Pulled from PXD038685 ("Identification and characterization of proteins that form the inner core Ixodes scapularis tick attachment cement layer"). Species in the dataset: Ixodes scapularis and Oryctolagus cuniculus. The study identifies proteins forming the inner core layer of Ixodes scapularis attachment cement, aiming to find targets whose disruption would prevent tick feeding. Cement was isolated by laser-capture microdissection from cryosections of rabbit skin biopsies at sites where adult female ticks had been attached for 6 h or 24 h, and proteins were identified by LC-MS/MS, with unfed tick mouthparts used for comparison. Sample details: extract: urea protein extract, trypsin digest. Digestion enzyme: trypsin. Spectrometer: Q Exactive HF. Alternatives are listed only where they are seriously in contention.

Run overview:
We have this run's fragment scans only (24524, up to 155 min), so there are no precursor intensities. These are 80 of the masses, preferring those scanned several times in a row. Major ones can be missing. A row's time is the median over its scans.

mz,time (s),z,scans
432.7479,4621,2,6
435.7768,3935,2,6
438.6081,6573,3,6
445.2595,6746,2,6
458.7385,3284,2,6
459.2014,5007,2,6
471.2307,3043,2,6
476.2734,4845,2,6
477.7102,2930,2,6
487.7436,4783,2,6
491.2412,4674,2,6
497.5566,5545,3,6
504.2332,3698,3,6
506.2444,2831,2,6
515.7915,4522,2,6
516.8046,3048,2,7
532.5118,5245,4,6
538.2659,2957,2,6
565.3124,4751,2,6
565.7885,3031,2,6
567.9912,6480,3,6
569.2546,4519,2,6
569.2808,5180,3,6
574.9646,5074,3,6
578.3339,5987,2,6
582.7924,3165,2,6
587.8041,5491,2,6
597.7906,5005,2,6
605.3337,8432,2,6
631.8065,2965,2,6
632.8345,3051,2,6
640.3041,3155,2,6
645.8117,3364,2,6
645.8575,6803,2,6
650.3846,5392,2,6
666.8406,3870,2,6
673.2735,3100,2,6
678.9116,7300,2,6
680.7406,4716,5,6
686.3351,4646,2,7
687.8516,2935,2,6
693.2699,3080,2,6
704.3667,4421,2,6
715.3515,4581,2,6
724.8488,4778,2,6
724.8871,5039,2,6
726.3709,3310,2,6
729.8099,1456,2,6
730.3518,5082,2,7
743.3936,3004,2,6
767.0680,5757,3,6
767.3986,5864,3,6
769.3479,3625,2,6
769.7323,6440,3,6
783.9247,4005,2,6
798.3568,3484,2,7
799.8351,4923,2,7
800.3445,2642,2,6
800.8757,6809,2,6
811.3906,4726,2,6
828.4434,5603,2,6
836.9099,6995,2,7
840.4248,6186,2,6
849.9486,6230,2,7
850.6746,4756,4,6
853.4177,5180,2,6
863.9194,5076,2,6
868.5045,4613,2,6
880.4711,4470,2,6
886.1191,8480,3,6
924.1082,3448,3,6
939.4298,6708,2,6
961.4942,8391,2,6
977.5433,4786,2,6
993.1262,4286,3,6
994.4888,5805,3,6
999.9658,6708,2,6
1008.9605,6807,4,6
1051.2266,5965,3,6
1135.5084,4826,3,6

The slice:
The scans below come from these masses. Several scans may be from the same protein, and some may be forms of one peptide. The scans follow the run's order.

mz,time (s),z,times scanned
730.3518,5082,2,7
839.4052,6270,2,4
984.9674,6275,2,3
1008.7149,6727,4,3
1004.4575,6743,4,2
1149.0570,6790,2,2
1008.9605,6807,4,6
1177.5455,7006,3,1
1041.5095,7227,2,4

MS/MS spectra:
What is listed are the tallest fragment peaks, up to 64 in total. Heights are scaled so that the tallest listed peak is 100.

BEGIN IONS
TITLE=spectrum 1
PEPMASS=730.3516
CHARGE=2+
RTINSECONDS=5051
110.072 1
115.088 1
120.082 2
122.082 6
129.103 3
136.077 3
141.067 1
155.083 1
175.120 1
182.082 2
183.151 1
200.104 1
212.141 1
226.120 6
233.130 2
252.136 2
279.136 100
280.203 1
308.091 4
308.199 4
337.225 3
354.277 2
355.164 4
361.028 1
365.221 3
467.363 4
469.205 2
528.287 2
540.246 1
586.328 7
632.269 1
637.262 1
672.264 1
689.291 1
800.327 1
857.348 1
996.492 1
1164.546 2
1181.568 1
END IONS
Ranking:
  GGAPQENYGPPIPY (prob. 0.85)
Source protein: Cuticular protein, putative (8026846, B7PA48)
What each peak is: 136.077 immonium Y | 155.083 internal GP | 182.082 y1 | 226.120 internal PQ | 252.136 internal GPP | 279.136 y2 | 308.199 internal PPI | 355.164 internal PQE | 365.221 internal GPPI | 469.205 internal PQEN | 540.246 b6 | 586.328 y5 | 632.269 internal PQENY | 637.262 b7-NH3 | 689.291 internal PQENYG | 800.327 b8-NH3 | 857.348 b9-NH3 | 1164.546 b12-NH3 | 1181.568 b12

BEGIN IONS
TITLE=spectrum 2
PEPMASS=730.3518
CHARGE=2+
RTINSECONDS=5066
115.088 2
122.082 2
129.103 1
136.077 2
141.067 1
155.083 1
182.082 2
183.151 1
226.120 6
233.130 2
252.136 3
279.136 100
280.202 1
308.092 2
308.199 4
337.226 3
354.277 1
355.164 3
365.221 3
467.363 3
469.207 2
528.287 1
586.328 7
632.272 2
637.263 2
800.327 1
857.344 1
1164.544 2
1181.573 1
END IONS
The same precursor as scan 1 and at about the same time. Shared peaks include scan 1's b12, y1, y2 and y5.
Ranking:
  GGAPQENYGPPIPY (prob. 0.60)
Source protein: Cuticular protein, putative (8026846, B7PA48), if the peptide is right
What each peak is: 136.077 immonium Y | 155.083 internal GP | 182.082 y1 | 226.120 internal PQ | 252.136 internal GPP | 279.136 y2 | 308.199 internal PPI | 355.164 internal PQE | 365.221 internal GPPI | 469.207 internal PQEN | 586.328 y5 | 632.272 internal PQENY | 637.263 b7-NH3 | 800.327 b8-NH3 | 857.344 b9-NH3 | 1164.544 b12-NH3 | 1181.573 b12

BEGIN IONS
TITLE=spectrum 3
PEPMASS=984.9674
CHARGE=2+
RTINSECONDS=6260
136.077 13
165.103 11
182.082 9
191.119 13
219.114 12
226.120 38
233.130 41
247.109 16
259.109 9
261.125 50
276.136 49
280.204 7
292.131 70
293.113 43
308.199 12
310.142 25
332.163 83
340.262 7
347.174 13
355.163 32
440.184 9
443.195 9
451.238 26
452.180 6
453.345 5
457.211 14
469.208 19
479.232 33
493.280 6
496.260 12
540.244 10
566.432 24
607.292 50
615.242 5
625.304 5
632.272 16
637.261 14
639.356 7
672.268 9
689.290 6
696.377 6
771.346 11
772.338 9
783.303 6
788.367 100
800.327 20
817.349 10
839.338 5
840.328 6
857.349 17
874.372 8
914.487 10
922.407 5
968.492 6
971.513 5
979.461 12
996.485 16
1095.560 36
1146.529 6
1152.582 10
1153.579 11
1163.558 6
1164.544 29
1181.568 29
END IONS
Against scan 1, this peptide measures about 509.23 Da heavier. The peaks in common include scan 1's b6, b12 and y1. Moved by the same mass: that scan's y2 to 788.367 (y6 here), y5 to 1095.560 (y9 here).
Ranking:
  GGAPQENYGPPIPYAFQY (prob. 0.90)
Source protein: Cuticular protein, putative (8026846, B7PA48)
What each peak is: 136.077 immonium Y | 182.082 y1 | 226.120 internal GAP | 292.131 y2-H2O | 293.113 y2-NH3 | 308.199 internal PPI | 310.142 y2 | 332.163 internal PYA | 347.174 internal AFQ | 355.163 internal PQE | 440.184 y3-NH3 | 457.211 y3 | 469.208 internal PQEN | 479.232 internal PYAF | 540.244 b6 | 607.292 internal PYAFQ | 632.272 internal PQENY | 637.261 b7-NH3 | 639.356 internal PPIPYA | 689.290 internal PQENYG | 771.346 y6-NH3 | 788.367 y6 | 800.327 b8-NH3 | 817.349 b8 | 857.349 b9-NH3 | 874.372 b9 | 1095.560 y9 | 1152.582 y10 | 1153.579 a12 | 1163.558 b12-H2O | 1164.544 b12-NH3 | 1181.568 b12

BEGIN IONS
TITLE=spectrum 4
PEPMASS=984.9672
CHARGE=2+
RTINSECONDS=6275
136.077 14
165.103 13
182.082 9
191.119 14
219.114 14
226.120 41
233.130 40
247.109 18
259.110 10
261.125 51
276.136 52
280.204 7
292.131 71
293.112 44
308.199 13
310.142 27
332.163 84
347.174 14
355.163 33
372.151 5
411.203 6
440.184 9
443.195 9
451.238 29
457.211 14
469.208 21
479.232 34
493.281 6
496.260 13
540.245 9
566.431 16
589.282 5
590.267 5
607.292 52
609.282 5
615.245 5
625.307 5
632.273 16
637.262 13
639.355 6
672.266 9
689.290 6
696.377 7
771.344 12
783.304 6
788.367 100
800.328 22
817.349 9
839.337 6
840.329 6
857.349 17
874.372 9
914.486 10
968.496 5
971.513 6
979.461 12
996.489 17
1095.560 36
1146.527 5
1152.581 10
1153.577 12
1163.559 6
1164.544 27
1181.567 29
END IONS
The same precursor as scan 3 and at about the same time. The peaks in common include scan 3's b9, b12, y1, y2, y3, y6, y9 and y10.
Ranking:
  GGAPQENYGPPIPYAFQY (prob. 0.90)
Source protein: Cuticular protein, putative (8026846, B7PA48)
What each peak is: 136.077 immonium Y | 182.082 y1 | 226.120 internal GAP | 292.131 y2-H2O | 293.112 y2-NH3 | 308.199 internal PPI | 310.142 y2 | 332.163 internal PYA | 347.174 internal AFQ | 355.163 internal PQE | 372.151 internal QEN | 411.203 b5 | 440.184 y3-NH3 | 457.211 y3 | 469.208 internal PQEN | 479.232 internal PYAF | 540.245 b6 | 607.292 internal PYAFQ | 632.273 internal PQENY | 637.262 b7-NH3 | 639.355 internal PPIPYA | 689.290 internal PQENYG | 771.344 y6-NH3 | 788.367 y6 | 800.328 b8-NH3 | 817.349 b8 | 857.349 b9-NH3 | 874.372 b9 | 1095.560 y9 | 1152.581 y10 | 1153.577 a12 | 1163.559 b12-H2O | 1164.544 b12-NH3 | 1181.567 b12

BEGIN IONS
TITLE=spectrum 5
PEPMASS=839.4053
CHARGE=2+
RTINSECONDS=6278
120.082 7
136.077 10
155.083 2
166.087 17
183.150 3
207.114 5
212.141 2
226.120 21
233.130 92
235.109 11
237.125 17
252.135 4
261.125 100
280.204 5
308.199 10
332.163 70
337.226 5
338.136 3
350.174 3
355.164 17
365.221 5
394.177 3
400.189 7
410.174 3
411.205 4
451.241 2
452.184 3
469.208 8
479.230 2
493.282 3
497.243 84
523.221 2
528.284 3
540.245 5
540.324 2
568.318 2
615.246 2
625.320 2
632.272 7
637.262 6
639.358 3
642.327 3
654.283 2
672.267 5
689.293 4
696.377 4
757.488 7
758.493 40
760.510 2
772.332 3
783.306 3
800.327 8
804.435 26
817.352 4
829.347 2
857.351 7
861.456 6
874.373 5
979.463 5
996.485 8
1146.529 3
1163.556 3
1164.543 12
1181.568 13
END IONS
Against scan 1, this peptide measures about 218.11 Da heavier. The peaks in common include that scan's b6 and b12. Moved by the same mass: that scan's y1 to 400.189 (y3 here), y2 to 497.243 (y4 here), y5 to 804.435 (y7 here).
Ranking:
  GGAPQENYGPPIPYAF (prob. 0.99)
Source protein: Cuticular protein, putative (8026846, B7PA48)
What each peak is: 120.082 immonium F | 136.077 immonium Y | 166.087 y1 | 226.120 internal GAP | 237.125 y2 | 252.135 internal GPP | 308.199 internal PPI | 332.163 internal PYA | 355.164 internal PQE | 365.221 internal GPPI | 394.177 b5-NH3 | 400.189 y3 | 411.205 b5 | 469.208 internal PQEN | 479.230 y4-H2O | 497.243 y4 | 523.221 b6-NH3 | 540.245 b6 | 568.318 internal PPIPY | 632.272 internal PQENY | 637.262 b7-NH3 | 639.358 internal PPIPYA | 654.283 b7 | 689.293 internal PQENYG | 800.327 b8-NH3 | 804.435 y7 | 817.352 b8 | 857.351 b9-NH3 | 861.456 y8 | 874.373 b9 | 1163.556 b12-H2O | 1164.543 b12-NH3 | 1181.568 b12

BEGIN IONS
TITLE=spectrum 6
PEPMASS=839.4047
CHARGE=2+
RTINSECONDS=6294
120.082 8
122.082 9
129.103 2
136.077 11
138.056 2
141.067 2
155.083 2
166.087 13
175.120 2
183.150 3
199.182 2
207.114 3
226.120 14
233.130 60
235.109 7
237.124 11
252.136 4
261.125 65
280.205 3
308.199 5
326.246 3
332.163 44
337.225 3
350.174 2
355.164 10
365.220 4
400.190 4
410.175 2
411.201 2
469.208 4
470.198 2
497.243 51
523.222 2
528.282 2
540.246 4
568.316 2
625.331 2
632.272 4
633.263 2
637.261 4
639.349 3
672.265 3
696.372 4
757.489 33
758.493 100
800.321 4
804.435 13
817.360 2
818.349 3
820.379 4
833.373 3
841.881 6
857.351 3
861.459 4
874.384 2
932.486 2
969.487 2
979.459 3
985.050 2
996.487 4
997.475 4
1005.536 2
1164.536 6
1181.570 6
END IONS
The same precursor as scan 5 and at about the same time. The peaks in common include scan 5's b9, b12, y1, y2, y3, y4, y7 and y8.
Ranking:
  GGAPQENYGPPIPYAF (prob. 0.99)
Source protein: Cuticular protein, putative (8026846, B7PA48)
What each peak is: 120.082 immonium F | 136.077 immonium Y | 166.087 y1 | 226.120 internal GAP | 237.124 y2 | 252.136 internal GPP | 308.199 internal PPI | 332.163 internal PYA | 355.164 internal PQE | 365.220 internal GPPI | 400.190 y3 | 411.201 b5 | 469.208 internal PQEN | 497.243 y4 | 523.222 b6-NH3 | 540.246 b6 | 568.316 internal PPIPY | 632.272 internal PQENY | 637.261 b7-NH3 | 800.321 b8-NH3 | 804.435 y7 | 817.360 b8 | 857.351 b9-NH3 | 861.459 y8 | 874.384 b9 | 1164.536 b12-NH3 | 1181.570 b12

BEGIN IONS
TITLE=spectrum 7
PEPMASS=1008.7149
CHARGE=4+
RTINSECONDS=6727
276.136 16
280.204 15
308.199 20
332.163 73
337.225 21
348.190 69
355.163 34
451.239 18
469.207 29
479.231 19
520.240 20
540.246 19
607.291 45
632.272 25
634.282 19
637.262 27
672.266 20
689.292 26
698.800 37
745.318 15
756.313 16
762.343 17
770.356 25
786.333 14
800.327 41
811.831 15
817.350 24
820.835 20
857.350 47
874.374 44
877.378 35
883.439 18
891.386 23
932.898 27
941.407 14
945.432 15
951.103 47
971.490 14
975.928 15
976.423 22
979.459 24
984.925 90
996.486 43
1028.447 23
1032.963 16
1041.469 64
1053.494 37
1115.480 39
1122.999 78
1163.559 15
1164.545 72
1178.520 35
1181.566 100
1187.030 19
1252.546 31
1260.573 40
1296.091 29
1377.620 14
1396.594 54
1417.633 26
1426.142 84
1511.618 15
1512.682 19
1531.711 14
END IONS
Relative to scan 3, the neutral mass is about 2062.91 Da heavier. The peaks in common include that scan's b6, b8, b9 and b12.
Ranking:
  GGAPQENYGPPIPYAFQYLSQLEDGSHSHEQNGDGSGK (prob. 0.99)
Source protein: Cuticular protein, putative (8026846, B7PA48)
What each peak is: 276.136 internal FQ | 308.199 internal PPI | 332.163 internal PYA | 348.190 y4 | 355.163 internal PQE | 469.207 internal PQEN | 479.231 internal PYAF | 520.240 y6 | 540.246 b6 | 607.291 internal PYAFQ | 632.272 internal PQENY | 634.282 y7 | 637.262 b7-NH3 | 689.292 internal PQENYG | 698.800 y14++ | 745.318 y8-NH3 | 756.313 y15++ | 762.343 y8 | 770.356 internal PYAFQY | 800.327 b8-NH3 | 811.831 y16-H2O++ | 817.350 b8 | 820.835 y16++ | 857.350 b9-NH3 | 874.374 b9 | 877.378 y17++ | 891.386 y9 | 932.898 y18-NH3++ | 941.407 y18++ | 951.103 y26+++ | 975.928 y19-H2O++ | 976.423 y19-H2O++ iso1 | 984.925 y19++ | 1028.447 y10 | 1032.963 y20-NH3++ | 1041.469 y20++ | 1053.494 y29+++ | 1115.480 y11 | 1122.999 y21++ | 1163.559 b12-H2O | 1164.545 b12-NH3 | 1178.520 y22-NH3++ | 1181.566 b12 | 1187.030 y22++ | 1252.546 y12 | 1260.573 y23++ | 1296.091 y24++ | 1377.620 y25++ | 1396.594 y14 | 1417.633 y26-NH3++ | 1426.142 y26++ | 1511.618 y15

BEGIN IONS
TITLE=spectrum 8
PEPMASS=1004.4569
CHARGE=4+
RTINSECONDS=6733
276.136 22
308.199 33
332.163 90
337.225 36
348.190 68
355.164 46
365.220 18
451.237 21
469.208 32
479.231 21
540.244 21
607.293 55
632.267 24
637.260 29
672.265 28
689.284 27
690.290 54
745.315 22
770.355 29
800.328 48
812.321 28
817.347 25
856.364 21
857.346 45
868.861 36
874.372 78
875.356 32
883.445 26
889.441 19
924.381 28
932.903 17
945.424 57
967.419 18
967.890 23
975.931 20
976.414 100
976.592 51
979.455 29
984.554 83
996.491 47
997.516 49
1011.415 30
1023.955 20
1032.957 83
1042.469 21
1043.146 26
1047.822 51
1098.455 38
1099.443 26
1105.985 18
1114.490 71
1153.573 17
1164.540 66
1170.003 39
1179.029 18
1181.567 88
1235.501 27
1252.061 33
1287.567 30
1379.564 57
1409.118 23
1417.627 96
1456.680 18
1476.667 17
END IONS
Compared with scan 7, this peptide measures about 17.03 Da lighter. Shared peaks include scan 7's b6, b8, b9, b12 and y4. Moved by the same mass: scan 7's y8 to 745.315, y10 to 1011.415, y11 to 1098.455, y12 to 1235.501, y14 to 1379.564.
Ranking:
  GGAPQENYGPPIPYAFQYLSQLEDGSHSHEQN[Ammonia-loss]GDGSGK (prob. 0.55)
  GGAPQENYGPPIPYAFQYLSQLEDGSHSHEQ[Ammonia-loss]NGDGSGK (prob. 0.10)
Source protein: Cuticular protein, putative (8026846, B7PA48), if the peptide is right
What each peak is, taking the likeliest candidate: 276.136 internal FQ | 308.199 internal PPI | 332.163 internal PYA | 348.190 y4 | 355.164 internal PQE | 365.220 internal GPPI | 469.208 internal PQEN | 479.231 internal PYAF | 540.244 b6 | 607.293 internal PYAFQ | 632.267 internal PQENY | 637.260 b7-NH3 | 690.290 y14++ | 745.315 y8 | 770.355 internal PYAFQY | 800.328 b8-NH3 | 812.321 y16++ | 817.347 b8 | 856.364 b9-H2O | 857.346 b9-NH3 | 868.861 y17++ | 874.372 b9 | 924.381 y18-NH3++ | 932.903 y18++ | 945.424 y26+++ | 967.419 y19-H2O++ | 967.890 y19-NH3++ | 976.414 y19++ | 1011.415 y10 | 1023.955 y20-H2O++ | 1032.957 y20++ | 1047.822 b29+++ | 1098.455 y11 | 1105.985 y21-NH3++ | 1114.490 y21++ | 1153.573 a12 | 1164.540 b12-NH3 | 1170.003 y22-NH3++ | 1181.567 b12 | 1235.501 y12 | 1252.061 y23++ | 1287.567 y24++ | 1379.564 y14 | 1409.118 y26-NH3++ | 1417.627 y26++

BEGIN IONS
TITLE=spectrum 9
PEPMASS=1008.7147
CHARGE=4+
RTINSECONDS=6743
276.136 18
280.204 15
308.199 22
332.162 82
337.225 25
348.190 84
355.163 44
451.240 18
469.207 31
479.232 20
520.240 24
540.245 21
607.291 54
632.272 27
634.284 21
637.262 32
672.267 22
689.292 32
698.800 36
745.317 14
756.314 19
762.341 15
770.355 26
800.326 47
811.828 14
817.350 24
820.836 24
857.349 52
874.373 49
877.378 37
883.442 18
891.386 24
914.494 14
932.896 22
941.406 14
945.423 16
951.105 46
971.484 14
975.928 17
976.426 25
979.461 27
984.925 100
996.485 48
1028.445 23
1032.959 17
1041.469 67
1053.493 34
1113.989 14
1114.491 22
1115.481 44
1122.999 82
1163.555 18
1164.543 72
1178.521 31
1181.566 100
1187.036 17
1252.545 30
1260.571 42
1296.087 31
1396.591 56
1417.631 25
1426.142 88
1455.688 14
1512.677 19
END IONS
The same precursor as scan 7 and at about the same time. Recurring here: that scan's y20++, y21++, y22++, y23++, y24++, y26++, y26+++ and y29+++.
Ranking:
  GGAPQENYGPPIPYAFQYLSQLEDGSHSHEQNGDGSGK (prob. 0.99)
Source protein: Cuticular protein, putative (8026846, B7PA48)
What each peak is: 276.136 internal FQ | 308.199 internal PPI | 332.162 internal PYA | 348.190 y4 | 355.163 internal PQE | 469.207 internal PQEN | 479.232 internal PYAF | 520.240 y6 | 540.245 b6 | 607.291 internal PYAFQ | 632.272 internal PQENY | 634.284 y7 | 637.262 b7-NH3 | 689.292 internal PQENYG | 698.800 y14++ | 745.317 y8-NH3 | 756.314 y15++ | 762.341 y8 | 770.355 internal PYAFQY | 800.326 b8-NH3 | 811.828 y16-H2O++ | 817.350 b8 | 820.836 y16++ | 857.349 b9-NH3 | 874.373 b9 | 877.378 y17++ | 891.386 y9 | 932.896 y18-NH3++ | 941.406 y18++ | 951.105 y26+++ | 975.928 y19-H2O++ | 976.426 y19-H2O++ iso1 | 984.925 y19++ | 1028.445 y10 | 1032.959 y20-NH3++ | 1041.469 y20++ | 1053.493 y29+++ | 1113.989 y21-H2O++ | 1114.491 y21-NH3++ | 1115.481 y11 | 1122.999 y21++ | 1163.555 b12-H2O | 1164.543 b12-NH3 | 1178.521 y22-NH3++ | 1181.566 b12 | 1187.036 y22++ | 1252.545 y12 | 1260.571 y23++ | 1296.087 y24++ | 1396.591 y14 | 1417.631 y26-NH3++ | 1426.142 y26++

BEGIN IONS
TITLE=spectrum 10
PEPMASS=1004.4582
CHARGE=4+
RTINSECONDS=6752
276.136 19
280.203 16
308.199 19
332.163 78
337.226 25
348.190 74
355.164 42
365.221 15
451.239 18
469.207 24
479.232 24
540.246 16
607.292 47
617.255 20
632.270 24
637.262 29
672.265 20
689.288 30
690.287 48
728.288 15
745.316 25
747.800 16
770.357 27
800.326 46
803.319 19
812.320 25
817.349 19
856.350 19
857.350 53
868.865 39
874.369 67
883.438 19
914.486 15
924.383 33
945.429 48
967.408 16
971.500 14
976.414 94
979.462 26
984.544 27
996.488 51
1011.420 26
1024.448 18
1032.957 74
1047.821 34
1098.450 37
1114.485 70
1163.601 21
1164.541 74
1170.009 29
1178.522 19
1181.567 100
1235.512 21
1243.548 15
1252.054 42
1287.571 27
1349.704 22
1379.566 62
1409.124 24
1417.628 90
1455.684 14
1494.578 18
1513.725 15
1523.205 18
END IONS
Against scan 9, the neutral mass is about 17.03 Da lighter. Recurring here: that scan's b6, b8, b9, b12 and y4. Shifted by that mass: scan 9's y7 to 617.255, y8 to 745.316, y10 to 1011.420, y11 to 1098.450, y12 to 1235.512.
Ranking:
  GGAPQENYGPPIPYAFQYLSQLEDGSHSHEQN[Ammonia-loss]GDGSGK (prob. 0.65)
  GGAPQENYGPPIPYAFQYLSQLEDGSHSHEQ[Ammonia-loss]NGDGSGK (prob. 0.05)
Source protein: Cuticular protein, putative (8026846, B7PA48), if the peptide is right
What each peak is, taking the likeliest candidate: 276.136 internal FQ | 308.199 internal PPI | 332.163 internal PYA | 348.190 y4 | 355.164 internal PQE | 365.221 internal GPPI | 469.207 internal PQEN | 479.232 internal PYAF | 540.246 b6 | 607.292 internal PYAFQ | 617.255 y7 | 632.270 internal PQENY | 637.262 b7-NH3 | 690.287 y14++ | 728.288 y8-NH3 | 745.316 y8 | 747.800 y15++ | 770.357 internal PYAFQY | 800.326 b8-NH3 | 803.319 y16-H2O++ | 812.320 y16++ | 817.349 b8 | 857.350 b9-NH3 | 868.865 y17++ | 874.369 b9 | 924.383 y18-NH3++ | 945.429 y26+++ | 967.408 y19-H2O++ | 976.414 y19++ | 1011.420 y10 | 1024.448 y20-NH3++ | 1032.957 y20++ | 1047.821 b29+++ | 1098.450 y11 | 1114.485 y21++ | 1164.541 b12-NH3 | 1170.009 y22-NH3++ | 1178.522 y22++ | 1181.567 b12 | 1235.512 y12 | 1243.548 y23-NH3++ | 1252.054 y23++ | 1287.571 y24++ | 1379.566 y14 | 1409.124 y26-NH3++ | 1417.628 y26++

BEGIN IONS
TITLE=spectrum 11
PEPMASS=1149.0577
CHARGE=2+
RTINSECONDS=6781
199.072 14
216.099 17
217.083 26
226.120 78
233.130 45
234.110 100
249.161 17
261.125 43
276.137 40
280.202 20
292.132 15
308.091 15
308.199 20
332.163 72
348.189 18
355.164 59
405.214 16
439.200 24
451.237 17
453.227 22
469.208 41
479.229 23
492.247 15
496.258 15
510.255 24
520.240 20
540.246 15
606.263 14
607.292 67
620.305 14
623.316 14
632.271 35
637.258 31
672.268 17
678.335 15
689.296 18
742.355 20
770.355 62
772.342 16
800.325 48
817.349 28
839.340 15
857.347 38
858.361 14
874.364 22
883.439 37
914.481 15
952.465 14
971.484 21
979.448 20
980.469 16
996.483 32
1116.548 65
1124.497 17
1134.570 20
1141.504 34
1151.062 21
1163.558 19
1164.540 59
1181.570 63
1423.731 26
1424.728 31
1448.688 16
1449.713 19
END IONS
Relative to scan 3, this peptide measures about 328.18 Da heavier. Recurring here: scan 3's b6, b8, b9 and b12. Moved by the same mass: that scan's y1 to 510.255 (y4 here), y6 to 1116.548 (y9 here), y9 to 1423.731 (y12 here).
Ranking:
  GGAPQENYGPPIPYAFQYLSQ (prob. 0.90)
Source protein: Cuticular protein, putative (8026846, B7PA48)
What each peak is: 216.099 y2-H2O | 217.083 y2-NH3 | 226.120 internal GAP | 234.110 y2 | 308.199 internal PPI | 332.163 internal PYA | 355.164 internal PQE | 405.214 internal QYL | 439.200 internal FQY | 469.208 internal PQEN | 479.229 internal PYAF | 492.247 y4-H2O | 510.255 y4 | 540.246 b6 | 607.292 internal PYAFQ | 620.305 y5-H2O | 632.271 internal PQENY | 637.258 b7-NH3 | 689.296 internal PQENYG | 770.355 internal PYAFQY | 800.325 b8-NH3 | 817.349 b8 | 857.347 b9-NH3 | 874.364 b9 | 1116.548 y9 | 1163.558 b12-H2O | 1164.540 b12-NH3 | 1181.570 b12 | 1423.731 y12 | 1424.728 y12 iso1

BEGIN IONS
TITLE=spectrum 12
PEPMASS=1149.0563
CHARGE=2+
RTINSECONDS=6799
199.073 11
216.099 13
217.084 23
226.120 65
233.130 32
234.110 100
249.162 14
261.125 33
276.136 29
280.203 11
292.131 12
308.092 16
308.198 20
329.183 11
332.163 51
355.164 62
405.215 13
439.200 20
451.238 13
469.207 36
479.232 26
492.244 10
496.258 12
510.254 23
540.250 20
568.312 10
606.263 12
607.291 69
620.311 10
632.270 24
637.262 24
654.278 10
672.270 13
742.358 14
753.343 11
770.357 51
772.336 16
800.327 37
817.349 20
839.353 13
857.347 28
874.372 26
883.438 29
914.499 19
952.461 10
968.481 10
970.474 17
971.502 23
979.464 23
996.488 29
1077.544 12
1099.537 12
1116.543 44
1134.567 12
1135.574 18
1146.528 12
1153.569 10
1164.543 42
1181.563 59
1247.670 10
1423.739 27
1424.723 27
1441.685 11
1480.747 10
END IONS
The same precursor as scan 11 and at about the same time. The peaks in common include scan 11's b6, b8, b9, b12, y2, y4, y9 and y12.
Ranking:
  GGAPQENYGPPIPYAFQYLSQ (prob. 0.90)
Source protein: Cuticular protein, putative (8026846, B7PA48)
What each peak is: 216.099 y2-H2O | 217.084 y2-NH3 | 226.120 internal GAP | 234.110 y2 | 308.198 internal PPI | 329.183 y3-H2O | 332.163 internal PYA | 355.164 internal PQE | 405.215 internal QYL | 439.200 internal FQY | 469.207 internal PQEN | 479.232 internal PYAF | 492.244 y4-H2O | 510.254 y4 | 540.250 b6 | 568.312 internal PPIPY | 607.291 internal PYAFQ | 620.311 y5-H2O | 632.270 internal PQENY | 637.262 b7-NH3 | 654.278 b7 | 770.357 internal PYAFQY | 800.327 b8-NH3 | 817.349 b8 | 857.347 b9-NH3 | 874.372 b9 | 1116.543 y9 | 1153.569 a12 | 1164.543 b12-NH3 | 1181.563 b12 | 1423.739 y12 | 1441.685 b14 | 1480.747 y13

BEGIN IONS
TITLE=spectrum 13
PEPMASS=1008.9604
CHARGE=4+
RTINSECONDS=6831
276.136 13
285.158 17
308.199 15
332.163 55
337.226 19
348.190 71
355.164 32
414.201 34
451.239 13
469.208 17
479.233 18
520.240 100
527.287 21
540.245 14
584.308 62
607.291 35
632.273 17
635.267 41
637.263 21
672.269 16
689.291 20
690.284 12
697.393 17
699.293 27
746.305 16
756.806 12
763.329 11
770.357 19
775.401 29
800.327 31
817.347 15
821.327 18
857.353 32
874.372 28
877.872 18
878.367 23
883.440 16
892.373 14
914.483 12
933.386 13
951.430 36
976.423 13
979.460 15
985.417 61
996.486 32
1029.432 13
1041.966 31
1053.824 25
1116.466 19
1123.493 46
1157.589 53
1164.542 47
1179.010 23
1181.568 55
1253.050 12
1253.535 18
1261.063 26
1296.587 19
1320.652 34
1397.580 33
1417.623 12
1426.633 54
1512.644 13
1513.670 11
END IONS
Relative to scan 7, this peptide measures about 0.98 Da heavier. Shared peaks include scan 7's b6, b8, b9, b12, y4 and y6. Shifted by that mass: that scan's y7 to 635.267, y8 to 763.329, y9 to 892.373, y10 to 1029.432, y11 to 1116.466.
Ranking:
  GGAPQENYGPPIPYAFQYLSQLEDGSHSHEQN[Deamidated]GDGSGK (prob. 0.99)
Source protein: Cuticular protein, putative (8026846, B7PA48)
What each peak is: 276.136 internal FQ | 308.199 internal PPI | 332.163 internal PYA | 348.190 y4 | 355.164 internal PQE | 469.208 internal PQEN | 479.233 internal PYAF | 520.240 y6 | 540.245 b6 | 607.291 internal PYAFQ | 632.273 internal PQENY | 635.267 y7 | 637.263 b7-NH3 | 689.291 internal PQENYG | 690.284 y14-H2O++ | 699.293 y14++ | 746.305 y8-NH3 | 756.806 y15++ | 763.329 y8 | 770.357 internal PYAFQY | 800.327 b8-NH3 | 817.347 b8 | 821.327 y16++ | 857.353 b9-NH3 | 874.372 b9 | 877.872 y17++ | 878.367 y17++ iso1 | 892.373 y9 | 933.386 y18-NH3++ | 951.430 y26+++ | 976.423 y19-H2O++ | 985.417 y19++ | 1029.432 y10 | 1041.966 y20++ | 1053.824 y29+++ | 1116.466 y11 | 1123.493 y21++ | 1164.542 b12-NH3 | 1179.010 y22-NH3++ | 1181.568 b12 | 1253.535 y12 | 1261.063 y23++ | 1296.587 y24++ | 1397.580 y14 | 1417.623 y26-H2O++ | 1426.633 y26++

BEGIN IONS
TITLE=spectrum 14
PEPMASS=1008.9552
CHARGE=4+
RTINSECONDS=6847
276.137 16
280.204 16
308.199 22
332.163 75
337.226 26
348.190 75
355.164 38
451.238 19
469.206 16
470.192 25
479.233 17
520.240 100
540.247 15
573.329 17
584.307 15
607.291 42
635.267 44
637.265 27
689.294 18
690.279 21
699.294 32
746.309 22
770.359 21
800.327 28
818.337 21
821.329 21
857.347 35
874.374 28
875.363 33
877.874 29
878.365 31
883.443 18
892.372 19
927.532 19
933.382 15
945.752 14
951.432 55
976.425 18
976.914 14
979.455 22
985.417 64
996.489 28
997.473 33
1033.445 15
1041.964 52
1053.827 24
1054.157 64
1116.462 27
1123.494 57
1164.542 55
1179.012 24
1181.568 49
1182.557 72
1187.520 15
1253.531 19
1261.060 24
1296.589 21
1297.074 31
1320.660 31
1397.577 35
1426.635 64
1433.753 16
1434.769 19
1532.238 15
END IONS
Same precursor as scan 13 and at about the same time. Shared peaks include that scan's y19++, y20++, y21++, y23++, y24++, y26++, y26+++ and y29+++.
Ranking:
  GGAPQENYGPPIPYAFQYLSQLEDGSHSHEQN[Deamidated]GDGSGK (prob. 0.90)
Source protein: Cuticular protein, putative (8026846, B7PA48)
What each peak is: 276.137 internal FQ | 308.199 internal PPI | 332.163 internal PYA | 348.190 y4 | 355.164 internal PQE | 469.206 internal PQEN | 479.233 internal PYAF | 520.240 y6 | 540.247 b6 | 607.291 internal PYAFQ | 635.267 y7 | 637.265 b7-NH3 | 689.294 internal PQENYG | 690.279 y14-H2O++ | 699.294 y14++ | 746.309 y8-NH3 | 770.359 internal PYAFQY | 800.327 b8-NH3 | 821.329 y16++ | 857.347 b9-NH3 | 874.374 b9 | 877.874 y17++ | 892.372 y9 | 933.382 y18-NH3++ | 951.432 y26+++ | 976.425 y19-H2O++ | 976.914 y19-NH3++ | 985.417 y19++ | 1033.445 y20-NH3++ | 1041.964 y20++ | 1053.827 y29+++ | 1054.157 y29+++ iso1 | 1116.462 y11 | 1123.494 y21++ | 1164.542 b12-NH3 | 1179.012 y22-NH3++ | 1181.568 b12 | 1187.520 y22++ | 1253.531 y12 | 1261.060 y23++ | 1296.589 y24++ | 1397.577 y14 | 1426.635 y26++

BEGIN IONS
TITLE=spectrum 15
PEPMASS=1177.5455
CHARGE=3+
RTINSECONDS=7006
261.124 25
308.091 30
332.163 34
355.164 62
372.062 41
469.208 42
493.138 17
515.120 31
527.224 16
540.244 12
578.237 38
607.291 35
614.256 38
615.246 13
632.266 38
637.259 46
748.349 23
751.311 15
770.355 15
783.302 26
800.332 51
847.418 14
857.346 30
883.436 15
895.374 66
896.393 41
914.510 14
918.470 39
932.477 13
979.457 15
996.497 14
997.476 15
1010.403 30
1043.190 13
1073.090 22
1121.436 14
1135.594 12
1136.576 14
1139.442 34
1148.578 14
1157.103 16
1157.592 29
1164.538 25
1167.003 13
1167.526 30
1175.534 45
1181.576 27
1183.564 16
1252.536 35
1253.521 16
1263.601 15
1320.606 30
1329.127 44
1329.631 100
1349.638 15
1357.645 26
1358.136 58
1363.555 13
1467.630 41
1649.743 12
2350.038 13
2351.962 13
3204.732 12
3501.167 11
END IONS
Against scan 9, the neutral mass is about 501.22 Da lighter. Recurring here: scan 9's b6 and b12. Shifted by that mass, divided by the ion's charge: that scan's y8 to 261.124 (y2 here), y10 to 527.224 (y4 here), y11 to 614.256 (y5 here), y14 to 895.374 (y8 here), y26++ to 1175.534 (y20++ here).
Ranking:
  GGAPQENYGPPIPYAFQYLSQLEDGSHSHEQN (prob. 0.90)
Source protein: Cuticular protein, putative (8026846, B7PA48)
What each peak is: 261.124 y2 | 332.163 internal PYA | 355.164 internal PQE | 469.208 internal PQEN | 527.224 y4 | 540.244 b6 | 607.291 internal PYAFQ | 614.256 y5 | 637.259 b7-NH3 | 751.311 y6 | 770.355 internal PYAFQY | 800.332 b8-NH3 | 857.346 b9-NH3 | 895.374 y8 | 1010.403 y9 | 1121.436 y10-H2O | 1139.442 y10 | 1164.538 b12-NH3 | 1167.003 y20-NH3++ | 1175.534 y20++ | 1181.576 b12 | 1252.536 y11 | 1320.606 y23-NH3++ | 1329.127 y23++ | 1329.631 y23++ iso1 | 1357.645 y24++ | 1358.136 y24++ iso1 | 1363.555 y12-NH3 | 1467.630 y13 | 2350.038 y20

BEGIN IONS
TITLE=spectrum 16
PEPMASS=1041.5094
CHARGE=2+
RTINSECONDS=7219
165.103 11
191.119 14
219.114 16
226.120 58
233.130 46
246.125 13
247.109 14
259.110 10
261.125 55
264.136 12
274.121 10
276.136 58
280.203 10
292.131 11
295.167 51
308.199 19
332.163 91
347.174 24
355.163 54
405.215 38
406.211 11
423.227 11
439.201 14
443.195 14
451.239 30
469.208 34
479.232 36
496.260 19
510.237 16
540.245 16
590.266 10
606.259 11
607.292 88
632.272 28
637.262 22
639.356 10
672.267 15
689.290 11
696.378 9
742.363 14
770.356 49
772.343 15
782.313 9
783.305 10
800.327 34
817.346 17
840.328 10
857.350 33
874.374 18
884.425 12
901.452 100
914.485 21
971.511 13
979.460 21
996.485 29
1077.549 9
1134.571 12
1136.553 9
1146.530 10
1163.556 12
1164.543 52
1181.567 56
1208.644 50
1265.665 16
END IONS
Compared with scan 3, this peptide measures about 113.08 Da heavier. The peaks in common include that scan's b6, b8, b9 and b12. Shifted by that mass: that scan's y1 to 295.167 (y2 here), y2 to 423.227 (y3 here), y6 to 901.452 (y7 here), y9 to 1208.644 (y10 here), y10 to 1265.665 (y11 here).
Ranking:
  GGAPQENYGPPIPYAFQYL (prob. 0.90)
Source protein: Cuticular protein, putative (8026846, B7PA48)
What each peak is: 226.120 internal GAP | 295.167 y2 | 308.199 internal PPI | 332.163 internal PYA | 347.174 internal AFQ | 355.163 internal PQE | 405.215 y3-H2O | 423.227 y3 | 439.201 internal FQY | 469.208 internal PQEN | 479.232 internal PYAF | 510.237 internal YAFQ | 540.245 b6 | 607.292 internal PYAFQ | 632.272 internal PQENY | 637.262 b7-NH3 | 639.356 internal PPIPYA | 689.290 internal PQENYG | 770.356 internal PYAFQY | 800.327 b8-NH3 | 817.346 b8 | 857.350 b9-NH3 | 874.374 b9 | 884.425 y7-NH3 | 901.452 y7 | 1163.556 b12-H2O | 1164.543 b12-NH3 | 1181.567 b12 | 1208.644 y10 | 1265.665 y11

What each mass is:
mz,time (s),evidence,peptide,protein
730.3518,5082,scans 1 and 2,GGAPQENYGPPIPY,"Cuticular protein, putative (B7PA48)"
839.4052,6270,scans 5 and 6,GGAPQENYGPPIPYAF,"Cuticular protein, putative (B7PA48)"
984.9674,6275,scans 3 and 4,GGAPQENYGPPIPYAFQY,"Cuticular protein, putative (B7PA48)"
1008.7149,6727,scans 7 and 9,GGAPQENYGPPIPYAFQYLSQLEDGSHSHEQNGDGSGK,"Cuticular protein, putative (B7PA48)"
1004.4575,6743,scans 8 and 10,GGAPQENYGPPIPYAFQYLSQLEDGSHSHEQN[Ammonia-loss]GDGSGK (uncertain),"Cuticular protein, putative (B7PA48), if the peptide is right"
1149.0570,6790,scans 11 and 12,GGAPQENYGPPIPYAFQYLSQ,"Cuticular protein, putative (B7PA48)"
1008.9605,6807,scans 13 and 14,GGAPQENYGPPIPYAFQYLSQLEDGSHSHEQN[Deamidated]GDGSGK,"Cuticular protein, putative (B7PA48)"
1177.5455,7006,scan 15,GGAPQENYGPPIPYAFQYLSQLEDGSHSHEQN,"Cuticular protein, putative (B7PA48)"
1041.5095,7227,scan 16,GGAPQENYGPPIPYAFQYL,"Cuticular protein, putative (B7PA48)"

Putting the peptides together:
- Scans 1, 3, 4, 5, 6, 7, 9, 11, 12, 13, 14, 15 and 16: 7 peptides of Cuticular protein, putative (8026846, B7PA48). These scans cover residues 19-56 of its 123 residues. Scans 2, 8 and 10 may belong here too.